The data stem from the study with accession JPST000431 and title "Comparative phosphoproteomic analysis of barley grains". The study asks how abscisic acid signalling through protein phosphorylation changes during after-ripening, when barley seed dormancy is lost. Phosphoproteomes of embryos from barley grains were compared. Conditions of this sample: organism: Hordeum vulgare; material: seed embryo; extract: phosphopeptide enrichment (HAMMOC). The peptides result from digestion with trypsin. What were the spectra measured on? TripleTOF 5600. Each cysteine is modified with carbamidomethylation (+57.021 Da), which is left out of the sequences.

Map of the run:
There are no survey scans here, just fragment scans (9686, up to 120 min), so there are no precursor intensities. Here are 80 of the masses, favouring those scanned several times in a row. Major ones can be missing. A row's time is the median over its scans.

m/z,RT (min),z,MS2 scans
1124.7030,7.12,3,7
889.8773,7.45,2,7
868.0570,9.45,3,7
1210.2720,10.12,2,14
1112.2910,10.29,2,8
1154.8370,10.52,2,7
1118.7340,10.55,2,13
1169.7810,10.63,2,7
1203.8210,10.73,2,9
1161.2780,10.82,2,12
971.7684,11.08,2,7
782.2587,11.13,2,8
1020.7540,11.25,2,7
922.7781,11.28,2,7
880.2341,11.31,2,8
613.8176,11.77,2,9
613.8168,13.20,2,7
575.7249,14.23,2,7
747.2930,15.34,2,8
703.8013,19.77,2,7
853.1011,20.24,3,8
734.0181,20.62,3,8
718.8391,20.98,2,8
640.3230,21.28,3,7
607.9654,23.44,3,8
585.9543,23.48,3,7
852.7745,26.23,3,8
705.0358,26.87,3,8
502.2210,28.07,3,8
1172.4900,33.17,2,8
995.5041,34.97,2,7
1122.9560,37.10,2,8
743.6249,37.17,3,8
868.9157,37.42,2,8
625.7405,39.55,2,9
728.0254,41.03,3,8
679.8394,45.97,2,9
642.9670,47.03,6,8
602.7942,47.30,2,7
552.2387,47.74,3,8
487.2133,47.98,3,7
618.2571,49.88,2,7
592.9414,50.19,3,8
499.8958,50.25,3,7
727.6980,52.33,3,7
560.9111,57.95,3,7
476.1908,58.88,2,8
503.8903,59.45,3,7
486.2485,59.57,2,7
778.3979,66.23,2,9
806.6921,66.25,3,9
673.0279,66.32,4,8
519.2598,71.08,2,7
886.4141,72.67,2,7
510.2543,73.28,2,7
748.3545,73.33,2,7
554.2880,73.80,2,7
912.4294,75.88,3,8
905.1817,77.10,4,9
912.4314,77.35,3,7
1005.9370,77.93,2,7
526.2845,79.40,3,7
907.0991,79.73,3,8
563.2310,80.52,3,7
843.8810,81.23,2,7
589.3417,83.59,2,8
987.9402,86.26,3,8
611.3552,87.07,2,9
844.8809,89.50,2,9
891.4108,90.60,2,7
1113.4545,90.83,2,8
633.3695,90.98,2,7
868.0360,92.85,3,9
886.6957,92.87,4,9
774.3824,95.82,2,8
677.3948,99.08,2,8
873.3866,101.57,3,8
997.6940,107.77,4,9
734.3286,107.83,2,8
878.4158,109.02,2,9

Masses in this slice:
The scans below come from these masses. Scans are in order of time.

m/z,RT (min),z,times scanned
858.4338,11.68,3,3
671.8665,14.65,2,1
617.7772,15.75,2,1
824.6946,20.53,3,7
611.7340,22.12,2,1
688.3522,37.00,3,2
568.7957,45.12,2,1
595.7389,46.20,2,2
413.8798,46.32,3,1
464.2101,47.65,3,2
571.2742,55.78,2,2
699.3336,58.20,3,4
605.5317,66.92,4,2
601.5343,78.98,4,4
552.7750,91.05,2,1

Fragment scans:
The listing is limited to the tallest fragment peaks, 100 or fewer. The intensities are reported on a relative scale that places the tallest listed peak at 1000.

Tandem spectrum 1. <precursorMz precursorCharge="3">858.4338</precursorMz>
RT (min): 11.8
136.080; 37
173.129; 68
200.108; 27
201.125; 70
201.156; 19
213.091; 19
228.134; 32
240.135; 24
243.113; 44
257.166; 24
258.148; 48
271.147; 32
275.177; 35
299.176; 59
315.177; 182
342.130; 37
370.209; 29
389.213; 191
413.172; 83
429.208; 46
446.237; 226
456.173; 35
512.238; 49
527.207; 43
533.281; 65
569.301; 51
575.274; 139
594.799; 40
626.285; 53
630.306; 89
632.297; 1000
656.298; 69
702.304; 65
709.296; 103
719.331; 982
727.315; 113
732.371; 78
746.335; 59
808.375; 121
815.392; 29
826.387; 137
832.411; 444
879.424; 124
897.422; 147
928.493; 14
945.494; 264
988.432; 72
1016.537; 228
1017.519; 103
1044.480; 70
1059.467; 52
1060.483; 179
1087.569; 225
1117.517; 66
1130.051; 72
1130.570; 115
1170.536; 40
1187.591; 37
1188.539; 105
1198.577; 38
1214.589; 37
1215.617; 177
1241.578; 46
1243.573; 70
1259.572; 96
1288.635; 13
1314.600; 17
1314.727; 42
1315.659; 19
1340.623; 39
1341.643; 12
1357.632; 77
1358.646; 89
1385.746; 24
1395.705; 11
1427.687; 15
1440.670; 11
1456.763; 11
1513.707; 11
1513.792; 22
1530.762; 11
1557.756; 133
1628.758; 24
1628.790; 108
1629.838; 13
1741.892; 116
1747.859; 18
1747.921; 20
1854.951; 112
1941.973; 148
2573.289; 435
Likeliest peptide: SINPDEAVAYGAAVQAAILSGEGNQK (prob. 0.99)
Peak assignments: 173.129 [a2] | 201.125 [b2] | 228.134 [IN internal] | 258.148 [y2-17] | 342.130 [PDE internal] | 370.209 [AAVQ internal] | 389.213 [y3] | 429.208 [y4-17] | 446.237 [y4] | 456.173 [NPDE internal] | 575.274 [y5] | 632.297 [y6] | 656.298 [b6] | 702.304 [y7-17] | 719.331 [y7] | 727.315 [b7] | 808.375 [b8-18] | 815.392 [y8-17] | 826.387 [b8] | 832.411 [y8] | 879.424 [b9-18] | 897.422 [b9] | 945.494 [y9] | 1016.537 [y10] | 1060.483 [b10] | 1087.569 [y11] | 1117.517 [b11] | 1130.051 [y23(2+)] | 1170.536 [b12-18] | 1188.539 [b12] | 1215.617 [y12] | 1241.578 [b13-18] | 1259.572 [b13] | 1314.727 [y13] | 1340.623 [b14-18] | 1341.643 [b14-17] | 1358.646 [b14] | 1385.746 [y14] | 1456.763 [y15] | 1513.792 [y16] | 1557.756 [b16] | 1628.790 [b17] | 1741.892 [b18] | 1747.921 [y18] | 1854.951 [b19] | 1941.973 [b20] | 2573.289 [precursor]

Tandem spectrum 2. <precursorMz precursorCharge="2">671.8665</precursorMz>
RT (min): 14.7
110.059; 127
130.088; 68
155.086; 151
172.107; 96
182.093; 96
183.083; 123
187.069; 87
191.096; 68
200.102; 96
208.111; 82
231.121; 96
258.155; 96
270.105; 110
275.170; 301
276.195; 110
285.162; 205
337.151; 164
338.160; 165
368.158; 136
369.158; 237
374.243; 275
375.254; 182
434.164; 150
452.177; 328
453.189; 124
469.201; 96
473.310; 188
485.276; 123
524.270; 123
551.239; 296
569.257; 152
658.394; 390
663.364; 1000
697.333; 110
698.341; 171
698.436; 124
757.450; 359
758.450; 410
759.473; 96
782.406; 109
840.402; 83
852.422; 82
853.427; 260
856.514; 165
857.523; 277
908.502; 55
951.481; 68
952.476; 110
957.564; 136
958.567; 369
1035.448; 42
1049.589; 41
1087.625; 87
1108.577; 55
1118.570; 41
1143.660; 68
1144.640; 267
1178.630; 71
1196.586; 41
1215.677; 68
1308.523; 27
Likeliest peptide: QAGETVVNAVVGAK (prob. 0.99)
Peak assignments: 130.088 [y1-17] | 172.107 [a2] | 182.093 [b2-18] | 187.069 [GE internal] | 200.102 [b2] | 275.170 [y3] | 368.158 [b4-18] | 374.243 [y4] | 469.201 [b5-18] | 473.310 [y5] | 569.257 [b6-17] | 658.394 [y7] | 663.364 [precursor-17(2+)] | 757.450 [y8] | 852.422 [b9-18] | 856.514 [y9] | 951.481 [b10-18] | 952.476 [b10-17] | 957.564 [y10] | 1108.577 [b12-17] | 1178.630 [b13-18]

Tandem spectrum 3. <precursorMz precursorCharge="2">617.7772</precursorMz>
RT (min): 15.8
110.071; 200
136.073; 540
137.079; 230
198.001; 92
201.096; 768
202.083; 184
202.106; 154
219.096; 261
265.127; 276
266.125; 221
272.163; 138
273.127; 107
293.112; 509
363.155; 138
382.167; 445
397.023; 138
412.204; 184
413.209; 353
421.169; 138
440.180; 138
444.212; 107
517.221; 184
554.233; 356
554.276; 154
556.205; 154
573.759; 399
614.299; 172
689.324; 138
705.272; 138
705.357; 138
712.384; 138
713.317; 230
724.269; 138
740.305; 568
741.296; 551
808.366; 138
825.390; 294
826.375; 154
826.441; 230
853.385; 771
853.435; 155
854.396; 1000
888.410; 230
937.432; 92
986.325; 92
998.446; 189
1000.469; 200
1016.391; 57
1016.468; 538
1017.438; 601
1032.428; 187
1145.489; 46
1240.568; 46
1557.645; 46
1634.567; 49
Likeliest peptide: SSQHNWIYEA (prob. 0.99)
Peak assignments: 110.071 [H immonium] | 136.073 [Y immonium] | 219.096 [y2] | 382.167 [y3] | 440.180 [b4] | 554.233 [b5] | 740.305 [b6] | 825.390 [a7] | 853.385 [b7] | 998.446 [b8-18] | 1016.468 [b8] | 1145.489 [b9]

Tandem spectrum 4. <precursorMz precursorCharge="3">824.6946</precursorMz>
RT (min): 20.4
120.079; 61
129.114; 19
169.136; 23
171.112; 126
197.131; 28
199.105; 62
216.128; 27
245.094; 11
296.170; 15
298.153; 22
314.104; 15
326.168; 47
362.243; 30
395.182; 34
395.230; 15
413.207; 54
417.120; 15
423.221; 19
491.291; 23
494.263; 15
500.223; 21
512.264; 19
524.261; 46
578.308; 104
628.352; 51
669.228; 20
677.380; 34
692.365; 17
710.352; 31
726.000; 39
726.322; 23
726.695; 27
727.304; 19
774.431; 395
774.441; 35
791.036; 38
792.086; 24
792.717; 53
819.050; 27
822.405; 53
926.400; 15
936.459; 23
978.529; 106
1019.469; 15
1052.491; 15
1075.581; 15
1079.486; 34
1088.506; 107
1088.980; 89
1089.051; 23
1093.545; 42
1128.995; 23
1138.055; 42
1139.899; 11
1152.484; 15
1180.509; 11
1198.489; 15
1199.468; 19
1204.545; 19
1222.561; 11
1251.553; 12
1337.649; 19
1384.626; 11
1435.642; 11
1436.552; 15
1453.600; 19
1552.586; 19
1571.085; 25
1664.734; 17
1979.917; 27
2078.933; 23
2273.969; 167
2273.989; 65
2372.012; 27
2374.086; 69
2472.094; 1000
Likeliest peptide: TPPVES(ph)VESEDEDGFPVSESKK (prob. 0.50); alternatively TPPVESVES(ph)EDEDGFPVSESKK (prob. 0.50)
Positional isomers that this scan does not fully resolve.
Peak assignments, taking the likeliest candidate: 120.079 [F immonium] | 171.112 [a2] | 199.105 [b2] | 326.168 [PVE internal] | 362.243 [y3] | 395.230 [b4] | 423.221 [PPVE internal] | 491.291 [y4] | 524.261 [b5] | 578.308 [y5] | 677.380 [y6] | 692.365 [b7-98] | 774.431 [y7] | 978.529 [y9] | 1088.506 [y20-98(2+)] | 1088.980 [y19(2+)] | 1093.545 [y10] | 1128.995 [y20-17(2+)] | 1152.484 [b11-98] | 1453.600 [b14-98] | 1664.734 [y15-18] | 2078.933 [y19-98] | 2273.969 [y20]

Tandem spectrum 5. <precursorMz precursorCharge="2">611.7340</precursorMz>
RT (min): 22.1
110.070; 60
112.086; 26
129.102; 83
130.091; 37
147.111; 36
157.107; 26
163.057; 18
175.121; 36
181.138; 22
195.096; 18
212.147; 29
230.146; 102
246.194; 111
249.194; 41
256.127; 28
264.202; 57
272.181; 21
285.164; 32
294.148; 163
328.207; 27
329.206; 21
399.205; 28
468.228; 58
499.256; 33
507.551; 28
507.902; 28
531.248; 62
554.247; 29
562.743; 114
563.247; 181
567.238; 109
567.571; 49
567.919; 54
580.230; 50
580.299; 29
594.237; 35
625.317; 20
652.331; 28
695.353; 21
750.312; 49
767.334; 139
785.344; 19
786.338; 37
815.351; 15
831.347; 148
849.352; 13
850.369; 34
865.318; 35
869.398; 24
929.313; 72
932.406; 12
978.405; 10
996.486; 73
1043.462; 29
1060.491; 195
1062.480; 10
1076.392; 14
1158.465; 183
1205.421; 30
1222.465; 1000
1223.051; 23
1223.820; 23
Likeliest peptide: RQNS(ph)M(ox)TDM(ox)K (prob. 0.90); alternatively RQNSM(ox)T(ph)DM(ox)K (prob. 0.10)
Positional isomers that this scan does not fully resolve.
Peak assignments, taking the likeliest candidate: 112.086 [R-17 immonium] | 129.102 [y1-18] | 147.111 [y1] | 230.146 [y2-64] | 285.164 [b2] | 294.148 [y2] | 399.205 [b3] | 468.228 [b4-98] | 562.743 [precursor-98(2+)] | 831.347 [b7-98] | 865.318 [b7-64] | 929.313 [b7]

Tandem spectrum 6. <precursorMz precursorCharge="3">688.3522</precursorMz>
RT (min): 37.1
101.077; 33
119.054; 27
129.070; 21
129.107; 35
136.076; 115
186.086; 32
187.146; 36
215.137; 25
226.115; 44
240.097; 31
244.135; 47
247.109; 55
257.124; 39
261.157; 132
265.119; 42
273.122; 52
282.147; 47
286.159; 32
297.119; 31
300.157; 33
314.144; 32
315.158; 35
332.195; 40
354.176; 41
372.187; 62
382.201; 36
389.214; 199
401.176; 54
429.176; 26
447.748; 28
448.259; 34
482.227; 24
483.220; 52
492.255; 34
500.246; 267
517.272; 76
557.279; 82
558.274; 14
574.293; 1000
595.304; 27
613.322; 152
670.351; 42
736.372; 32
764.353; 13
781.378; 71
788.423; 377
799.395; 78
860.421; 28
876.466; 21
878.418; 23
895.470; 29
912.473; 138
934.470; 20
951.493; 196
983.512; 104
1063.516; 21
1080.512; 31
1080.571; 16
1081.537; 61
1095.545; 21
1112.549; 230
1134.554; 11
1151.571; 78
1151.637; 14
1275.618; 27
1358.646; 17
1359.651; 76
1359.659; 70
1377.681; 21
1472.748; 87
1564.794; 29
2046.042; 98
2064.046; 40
Likeliest peptide: VSGQQPTTLAEYTLGQGANK (prob. 0.99)
Peak assignments: 136.076 [Y immonium] | 186.086 [GQ internal] | 215.137 [TL internal] | 226.115 [b3-18] | 247.109 [YT-18 internal] | 257.124 [QQ internal] | 261.157 [y2] | 265.119 [YT internal] | 282.147 [PTT-18 internal] | 300.157 [PTT internal] | 314.144 [GQQ internal] | 332.195 [y3] | 354.176 [b4-18] | 372.187 [b4] | 389.214 [y4] | 401.176 [SGQQ internal] | 482.227 [b5-18] | 483.220 [b5-17] | 500.246 [b5] | 517.272 [y5] | 574.293 [y6] | 613.322 [PTTLAE internal] | 670.351 [y7-17] | 781.378 [b8-18] | 788.423 [y8] | 799.395 [b8] | 912.473 [b9] | 934.470 [y9-17] | 951.493 [y9] | 983.512 [b10] | 1063.516 [y10-17] | 1095.545 [b11-17] | 1112.549 [b11] | 1134.554 [y11-17] | 1151.571 [y11] | 1275.618 [b12] | 1358.646 [b13-18] | 1359.651 [b13-17]

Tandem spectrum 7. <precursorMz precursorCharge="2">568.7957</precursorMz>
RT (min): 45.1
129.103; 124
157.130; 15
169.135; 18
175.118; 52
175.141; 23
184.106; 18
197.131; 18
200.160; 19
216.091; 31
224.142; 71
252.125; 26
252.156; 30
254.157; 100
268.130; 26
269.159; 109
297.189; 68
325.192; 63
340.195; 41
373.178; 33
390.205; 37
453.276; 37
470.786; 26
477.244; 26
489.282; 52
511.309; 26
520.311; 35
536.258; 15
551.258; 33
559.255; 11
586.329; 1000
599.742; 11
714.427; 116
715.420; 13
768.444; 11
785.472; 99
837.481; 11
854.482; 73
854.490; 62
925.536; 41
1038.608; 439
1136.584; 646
Likeliest peptide: IAS(ph)AKPVSQR (prob. 0.99)
Peak assignments: 175.118 [y1] | 297.189 [AKP internal] | 325.192 [b4-98] | 373.178 [y3-17] | 390.205 [y3] | 453.276 [b5-98] | 489.282 [y4] | 551.258 [b5] | 586.329 [y5] | 714.427 [y6] | 768.444 [y7-17] | 785.472 [y7] | 854.482 [y8-98] | 925.536 [y9-98] | 1136.584 [precursor]

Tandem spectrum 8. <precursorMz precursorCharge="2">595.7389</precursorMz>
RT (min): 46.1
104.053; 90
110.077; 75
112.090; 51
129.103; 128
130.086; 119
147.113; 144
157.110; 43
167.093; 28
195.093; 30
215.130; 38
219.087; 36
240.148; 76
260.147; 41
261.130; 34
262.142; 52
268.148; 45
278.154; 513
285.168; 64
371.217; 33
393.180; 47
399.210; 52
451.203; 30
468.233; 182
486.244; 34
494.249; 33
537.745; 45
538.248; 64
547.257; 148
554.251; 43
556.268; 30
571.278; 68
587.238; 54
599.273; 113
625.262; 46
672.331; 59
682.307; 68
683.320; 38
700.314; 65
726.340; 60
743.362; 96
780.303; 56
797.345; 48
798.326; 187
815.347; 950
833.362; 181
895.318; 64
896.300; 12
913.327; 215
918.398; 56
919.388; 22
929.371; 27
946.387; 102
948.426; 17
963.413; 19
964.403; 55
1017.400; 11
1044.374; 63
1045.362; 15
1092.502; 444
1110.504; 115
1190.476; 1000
Relative to scan 5, this peptide measures about 31.99 Da lighter. The peaks in common include scan 5's b2, b3 and y1.
Likeliest peptide: RQNS(ph)MTDMK (prob. 0.98)
Peak assignments: 104.053 [M immonium] | 129.103 [y1-18] | 130.086 [y1-17] | 147.113 [y1] | 261.130 [y2-17] | 278.154 [y2] | 285.168 [b2] | 371.217 [a3] | 393.180 [y3] | 399.210 [b3] | 468.233 [b4-98] | 599.273 [b5-98] | 625.262 [y5] | 700.314 [b6-98] | 815.347 [b7-98] | 895.318 [b7-18] | 896.300 [b7-17] | 913.327 [b7] | 946.387 [b8-98] | 1044.374 [b8] | 1190.476 [precursor]

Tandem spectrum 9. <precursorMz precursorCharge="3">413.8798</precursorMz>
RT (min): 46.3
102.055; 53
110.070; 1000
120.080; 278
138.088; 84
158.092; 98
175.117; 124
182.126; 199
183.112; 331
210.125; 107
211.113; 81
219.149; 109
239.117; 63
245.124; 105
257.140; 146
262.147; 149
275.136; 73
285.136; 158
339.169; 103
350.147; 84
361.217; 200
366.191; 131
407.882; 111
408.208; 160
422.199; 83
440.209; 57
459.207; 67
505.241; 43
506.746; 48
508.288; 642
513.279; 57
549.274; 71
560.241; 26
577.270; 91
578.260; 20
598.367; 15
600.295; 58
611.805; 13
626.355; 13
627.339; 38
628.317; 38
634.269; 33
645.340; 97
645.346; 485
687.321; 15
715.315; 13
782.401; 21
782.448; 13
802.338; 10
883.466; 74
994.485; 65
Likeliest peptide: QVETHHFVSR (prob. 0.99)
Peak assignments: 102.055 [E immonium] | 110.070 [H immonium] | 120.080 [F immonium] | 158.092 [y1-17] | 175.117 [y1] | 210.125 [b2-18] | 245.124 [y2-17] | 262.147 [y2] | 339.169 [b3-18] | 361.217 [y3] | 407.882 [precursor-18(3+)] | 408.208 [precursor-17(3+)] | 440.209 [b7(2+)] | 506.746 [y8(2+)] | 508.288 [y4] | 577.270 [b5-18] | 578.260 [b5-17] | 627.339 [y5-18] | 628.317 [y5-17] | 645.346 [y5] | 715.315 [b6-17] | 782.401 [y6] | 883.466 [y7] | 994.485 [y8-18]

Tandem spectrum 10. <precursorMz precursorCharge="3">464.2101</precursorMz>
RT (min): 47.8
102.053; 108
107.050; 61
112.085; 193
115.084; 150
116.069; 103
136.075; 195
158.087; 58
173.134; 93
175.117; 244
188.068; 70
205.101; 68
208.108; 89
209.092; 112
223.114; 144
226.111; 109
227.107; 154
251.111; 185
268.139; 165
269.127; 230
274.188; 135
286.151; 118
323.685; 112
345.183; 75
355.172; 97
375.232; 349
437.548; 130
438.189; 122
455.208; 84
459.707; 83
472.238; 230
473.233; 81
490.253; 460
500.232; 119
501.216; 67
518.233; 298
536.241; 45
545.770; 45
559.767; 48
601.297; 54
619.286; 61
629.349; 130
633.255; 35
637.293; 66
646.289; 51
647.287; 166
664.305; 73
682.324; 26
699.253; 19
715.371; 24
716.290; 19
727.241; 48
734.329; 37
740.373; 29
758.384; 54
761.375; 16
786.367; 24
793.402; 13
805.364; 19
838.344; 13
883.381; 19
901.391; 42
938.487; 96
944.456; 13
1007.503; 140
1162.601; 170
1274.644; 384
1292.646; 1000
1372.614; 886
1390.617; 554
Likeliest peptide: ERS(ph)YERDTVR (prob. 0.99)
Peak assignments: 102.053 [a1] | 136.075 [Y immonium] | 175.117 [y1] | 268.139 [b2-18] | 269.127 [b2-17] | 274.188 [y2] | 286.151 [b2] | 323.685 [y5(2+)] | 355.172 [b3-98] | 375.232 [y3] | 459.707 [b7-98(2+)] | 473.233 [y4-17] | 490.253 [y4] | 518.233 [b4-98] | 559.767 [b9-98(2+)] | 629.349 [y5-17] | 647.287 [b5-98] | 727.241 [b5-18] | 758.384 [y6-17] | 938.487 [y7] | 1007.503 [y8-98] | 1390.617 [precursor]

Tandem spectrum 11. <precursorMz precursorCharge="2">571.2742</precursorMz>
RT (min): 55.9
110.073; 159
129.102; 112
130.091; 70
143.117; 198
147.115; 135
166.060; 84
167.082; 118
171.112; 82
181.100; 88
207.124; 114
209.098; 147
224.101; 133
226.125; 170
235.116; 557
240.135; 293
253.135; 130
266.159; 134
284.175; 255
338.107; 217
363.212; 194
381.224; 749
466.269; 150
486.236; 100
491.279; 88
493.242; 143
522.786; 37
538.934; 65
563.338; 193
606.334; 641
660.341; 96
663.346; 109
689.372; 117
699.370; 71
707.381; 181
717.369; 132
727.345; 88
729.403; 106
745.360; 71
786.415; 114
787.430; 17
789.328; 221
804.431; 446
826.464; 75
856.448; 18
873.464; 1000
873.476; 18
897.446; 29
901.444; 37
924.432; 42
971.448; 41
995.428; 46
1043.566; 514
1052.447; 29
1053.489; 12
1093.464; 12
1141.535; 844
Likeliest peptide: GLS(ph)PTPQPHK (prob. 0.99)
Peak assignments: 110.073 [H immonium] | 129.102 [y1-18] | 143.117 [a2] | 147.115 [y1] | 171.112 [b2] | 207.124 [PH-28 internal] | 235.116 [PH internal] | 240.135 [b3-98] | 266.159 [y2-18] | 284.175 [y2] | 338.107 [b3] | 363.212 [y3-18] | 381.224 [y3] | 606.334 [y5] | 663.346 [b7-98] | 689.372 [y6-18] | 707.381 [y6] | 786.415 [y7-18] | 804.431 [y7] | 873.464 [y8-98] | 897.446 [b9-98] | 971.448 [y8] | 995.428 [b9] | 1141.535 [precursor]

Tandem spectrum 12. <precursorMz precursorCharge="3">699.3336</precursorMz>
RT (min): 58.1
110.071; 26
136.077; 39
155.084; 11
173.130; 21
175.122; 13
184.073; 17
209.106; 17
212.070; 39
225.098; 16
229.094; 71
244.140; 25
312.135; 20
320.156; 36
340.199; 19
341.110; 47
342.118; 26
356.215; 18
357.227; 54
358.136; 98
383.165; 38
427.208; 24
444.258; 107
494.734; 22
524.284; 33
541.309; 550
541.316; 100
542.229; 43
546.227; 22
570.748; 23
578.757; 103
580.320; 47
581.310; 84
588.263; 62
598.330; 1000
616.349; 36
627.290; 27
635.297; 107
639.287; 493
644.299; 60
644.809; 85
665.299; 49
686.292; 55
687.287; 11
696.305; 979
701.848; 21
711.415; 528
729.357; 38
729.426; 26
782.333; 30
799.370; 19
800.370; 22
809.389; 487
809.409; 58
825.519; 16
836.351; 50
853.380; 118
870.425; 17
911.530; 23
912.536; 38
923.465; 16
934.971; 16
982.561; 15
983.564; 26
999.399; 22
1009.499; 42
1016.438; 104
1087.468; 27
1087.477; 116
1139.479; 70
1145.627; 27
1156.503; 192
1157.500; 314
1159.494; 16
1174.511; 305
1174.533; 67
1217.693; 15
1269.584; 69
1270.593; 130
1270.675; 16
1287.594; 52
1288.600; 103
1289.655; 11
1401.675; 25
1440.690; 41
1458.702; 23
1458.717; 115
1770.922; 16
Likeliest peptide: NNELSSHAYASILGPSLS(ph)R (prob. 0.98)
Peak assignments: 110.071 [H immonium] | 136.077 [Y immonium] | 175.122 [y1] | 212.070 [b2-17] | 225.098 [SH internal] | 229.094 [b2] | 244.140 [y2-98] | 341.110 [b3-17] | 342.118 [y2] | 356.215 [y7-98(2+)] | 357.227 [y3-98] | 358.136 [b3] | 383.165 [b7-17(2+)] | 444.258 [y4-98] | 541.309 [y5-98] | 542.229 [y4] | 578.757 [b11-18(2+)] | 598.330 [y6-98] | 635.297 [b12-18(2+)] | 639.287 [y5] | 644.299 [b12(2+)] | 696.305 [y6] | 711.415 [y7-98] | 729.357 [b14(2+)] | 782.333 [b7] | 809.389 [y7] | 836.351 [b8-17] | 853.380 [b8] | 911.530 [y9-98] | 982.561 [y10-98] | 999.399 [b9-17] | 1009.499 [y9] | 1016.438 [b9] | 1087.477 [b10] | 1145.627 [y11-98] | 1156.503 [b11-18] | 1157.500 [b11-17] | 1174.511 [b11] | 1269.584 [b12-18] | 1270.593 [b12-17] | 1287.594 [b12] | 1440.690 [b14-17]

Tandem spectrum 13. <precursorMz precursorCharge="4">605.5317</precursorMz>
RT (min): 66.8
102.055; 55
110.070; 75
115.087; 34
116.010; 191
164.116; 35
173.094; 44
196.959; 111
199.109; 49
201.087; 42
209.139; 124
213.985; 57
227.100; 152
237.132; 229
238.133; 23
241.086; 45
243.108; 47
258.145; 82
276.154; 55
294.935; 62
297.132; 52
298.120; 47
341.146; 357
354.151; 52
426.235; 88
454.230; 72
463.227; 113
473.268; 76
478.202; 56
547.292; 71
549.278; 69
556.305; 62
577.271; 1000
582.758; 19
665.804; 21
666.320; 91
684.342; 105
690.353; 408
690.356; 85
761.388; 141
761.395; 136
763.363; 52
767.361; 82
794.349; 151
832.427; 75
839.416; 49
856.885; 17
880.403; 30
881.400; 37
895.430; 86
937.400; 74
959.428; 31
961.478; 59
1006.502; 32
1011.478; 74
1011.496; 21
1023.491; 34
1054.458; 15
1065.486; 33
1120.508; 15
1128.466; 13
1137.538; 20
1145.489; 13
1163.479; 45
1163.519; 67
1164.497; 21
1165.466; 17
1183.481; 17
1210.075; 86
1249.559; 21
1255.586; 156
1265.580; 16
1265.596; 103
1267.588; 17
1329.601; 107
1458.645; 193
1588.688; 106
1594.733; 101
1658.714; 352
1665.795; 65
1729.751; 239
Likeliest peptide: HVPENIAAEEGGQQQM(ox)HRDEK (prob. 0.99)
Peak assignments: 102.055 [E immonium] | 110.070 [H immonium] | 173.094 [AE-28 internal] | 199.109 [PE-28 internal] | 201.087 [AE internal] | 209.139 [a2] | 227.100 [PE internal] | 237.132 [b2] | 243.108 [GGQ internal] | 258.145 [y2-18] | 276.154 [y2] | 341.146 [PEN internal] | 454.230 [PENI internal] | 463.227 [b4] | 547.292 [y4] | 549.278 [a5] | 577.271 [b5] | 666.320 [y5-18] | 684.342 [y5] | 690.356 [b6] | 761.395 [b7] | 794.349 [y13(2+)] | 832.427 [b8] | 856.885 [y15-17(2+)] | 959.428 [y7] | 961.478 [b9] | 1023.491 [y8-64] | 1265.596 [y11-64] | 1329.601 [y11] | 1458.645 [y12] | 1658.714 [y14] | 1729.751 [y15]

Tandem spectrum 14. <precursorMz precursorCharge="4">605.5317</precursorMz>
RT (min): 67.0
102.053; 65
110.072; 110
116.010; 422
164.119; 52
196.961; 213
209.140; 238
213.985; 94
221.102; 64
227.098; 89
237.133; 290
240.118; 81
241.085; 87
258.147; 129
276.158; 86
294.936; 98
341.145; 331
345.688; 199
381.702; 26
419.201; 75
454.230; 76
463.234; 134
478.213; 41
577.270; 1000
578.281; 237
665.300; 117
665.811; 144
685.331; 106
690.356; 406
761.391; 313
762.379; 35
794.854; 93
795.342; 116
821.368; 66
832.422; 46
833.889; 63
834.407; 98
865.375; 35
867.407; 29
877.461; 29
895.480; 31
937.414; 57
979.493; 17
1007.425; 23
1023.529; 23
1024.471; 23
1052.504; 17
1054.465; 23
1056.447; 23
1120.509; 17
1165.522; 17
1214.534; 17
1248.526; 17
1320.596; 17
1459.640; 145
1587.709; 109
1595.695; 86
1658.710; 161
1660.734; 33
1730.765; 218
Same precursor as scan 13 and at about the same time. Recurring here: that scan's b2, b4, b5, b6, b7, b8, y2 and y14.
Likeliest peptide: HVPENIAAEEGGQQQM(ox)HRDEK (prob. 0.90)
Peak assignments: 110.072 [H immonium] | 209.140 [a2] | 237.133 [b2] | 258.147 [y2-18] | 276.158 [y2] | 341.145 [PEN internal] | 345.688 [b6(2+)] | 454.230 [PENI internal] | 463.234 [b4] | 577.270 [b5] | 665.300 [y11(2+)] | 690.356 [b6] | 761.391 [b7] | 832.422 [b8] | 865.375 [y15(2+)] | 1587.709 [y13] | 1658.710 [y14]

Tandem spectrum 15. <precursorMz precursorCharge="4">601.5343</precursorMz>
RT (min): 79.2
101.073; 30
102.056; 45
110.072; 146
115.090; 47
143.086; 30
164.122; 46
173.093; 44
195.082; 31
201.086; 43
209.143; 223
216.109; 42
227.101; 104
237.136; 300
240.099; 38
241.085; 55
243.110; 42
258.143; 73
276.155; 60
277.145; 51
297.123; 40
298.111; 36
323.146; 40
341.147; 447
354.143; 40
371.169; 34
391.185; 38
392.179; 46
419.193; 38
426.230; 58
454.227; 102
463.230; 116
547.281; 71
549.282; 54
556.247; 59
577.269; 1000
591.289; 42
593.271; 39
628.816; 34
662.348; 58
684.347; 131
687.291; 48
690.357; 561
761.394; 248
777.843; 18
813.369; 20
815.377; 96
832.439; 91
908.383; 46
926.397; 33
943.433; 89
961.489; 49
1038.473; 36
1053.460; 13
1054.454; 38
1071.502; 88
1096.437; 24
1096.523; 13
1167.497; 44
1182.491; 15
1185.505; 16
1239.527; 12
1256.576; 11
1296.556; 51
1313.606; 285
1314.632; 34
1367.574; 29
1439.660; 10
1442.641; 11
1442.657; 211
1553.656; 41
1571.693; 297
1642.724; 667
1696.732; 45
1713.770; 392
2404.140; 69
Against scan 13, the neutral mass is about 15.99 Da lighter. Recurring here: that scan's b5, b6, b7, b8, b9, y2, y4 and y5. Shifted by that mass: scan 13's y7 to 943.433, y11 to 1313.606, y12 to 1442.641, y14 to 1642.724, y15 to 1713.770.
Likeliest peptide: HVPENIAAEEGGQQQMHRDEK (prob. 0.99)
Peak assignments: 102.056 [E immonium] | 110.072 [H immonium] | 173.093 [AE-28 internal] | 201.086 [AE internal] | 209.143 [a2] | 227.101 [PE internal] | 237.136 [b2] | 243.110 [GGQ internal] | 258.143 [y2-18] | 276.155 [y2] | 341.147 [PEN internal] | 371.169 [GGQQ internal] | 391.185 [y3] | 454.227 [PENI internal] | 463.230 [b4] | 547.281 [y4] | 549.282 [a5] | 577.269 [b5] | 591.289 [y9-18(2+)] | 684.347 [y5] | 690.357 [b6] | 761.394 [b7] | 777.843 [y13-17(2+)] | 813.369 [y14-17(2+)] | 815.377 [y6] | 832.439 [b8] | 926.397 [y7-17] | 943.433 [y7] | 961.489 [b9] | 1054.454 [y8-17] | 1071.502 [y8] | 1256.576 [y10] | 1296.556 [y11-17] | 1313.606 [y11] | 1314.632 [b13-18] | 1442.641 [y12] | 1442.657 [b14-18] | 1553.656 [y13-18] | 1571.693 [y13] | 1642.724 [y14] | 1696.732 [y15-17] | 1713.770 [y15]

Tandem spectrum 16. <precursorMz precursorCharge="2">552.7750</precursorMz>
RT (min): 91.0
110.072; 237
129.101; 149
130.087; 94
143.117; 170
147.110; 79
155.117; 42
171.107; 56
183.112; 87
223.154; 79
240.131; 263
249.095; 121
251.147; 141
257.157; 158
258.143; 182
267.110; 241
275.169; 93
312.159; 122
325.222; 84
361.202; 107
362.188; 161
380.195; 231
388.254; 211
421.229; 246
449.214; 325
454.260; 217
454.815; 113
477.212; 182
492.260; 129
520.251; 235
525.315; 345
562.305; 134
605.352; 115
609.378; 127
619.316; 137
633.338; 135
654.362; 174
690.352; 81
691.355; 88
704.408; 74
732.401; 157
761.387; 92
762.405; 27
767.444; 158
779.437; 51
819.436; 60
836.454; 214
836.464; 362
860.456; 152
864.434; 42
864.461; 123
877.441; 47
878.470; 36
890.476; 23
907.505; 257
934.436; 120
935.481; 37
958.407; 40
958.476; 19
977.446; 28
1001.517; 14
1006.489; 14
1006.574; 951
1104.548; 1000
Likeliest peptide: VAS(ph)LEHLQK (prob. 0.99)
Peak assignments: 110.072 [H immonium] | 129.101 [y1-18] | 130.087 [y1-17] | 143.117 [a2] | 240.131 [b3-98] | 258.143 [y2-17] | 275.169 [y2] | 380.195 [LEH internal] | 388.254 [y3] | 454.260 [y8-98(2+)] | 525.315 [y4] | 619.316 [b6-98] | 654.362 [y5] | 732.401 [b7-98] | 767.444 [y6] | 836.464 [y7-98] | 860.456 [b8-98] | 907.505 [y8-98] | 934.436 [y7] | 1104.548 [precursor]

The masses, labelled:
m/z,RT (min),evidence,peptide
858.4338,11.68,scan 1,SINPDEAVAYGAAVQAAILSGEGNQK
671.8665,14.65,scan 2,QAGETVVNAVVGAK
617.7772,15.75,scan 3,SSQHNWIYEA
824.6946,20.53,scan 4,TPPVES(ph)VESEDEDGFPVSESKK (site uncertain)
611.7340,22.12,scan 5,RQNS(ph)M(ox)TDM(ox)K (site uncertain)
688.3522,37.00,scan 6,VSGQQPTTLAEYTLGQGANK
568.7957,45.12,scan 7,IAS(ph)AKPVSQR
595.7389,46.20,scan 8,RQNS(ph)MTDMK
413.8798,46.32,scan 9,QVETHHFVSR
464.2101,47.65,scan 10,ERS(ph)YERDTVR
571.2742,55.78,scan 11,GLS(ph)PTPQPHK
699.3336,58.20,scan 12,NNELSSHAYASILGPSLS(ph)R
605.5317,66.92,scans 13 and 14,HVPENIAAEEGGQQQM(ox)HRDEK
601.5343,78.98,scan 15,HVPENIAAEEGGQQQMHRDEK
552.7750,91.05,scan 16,VAS(ph)LEHLQK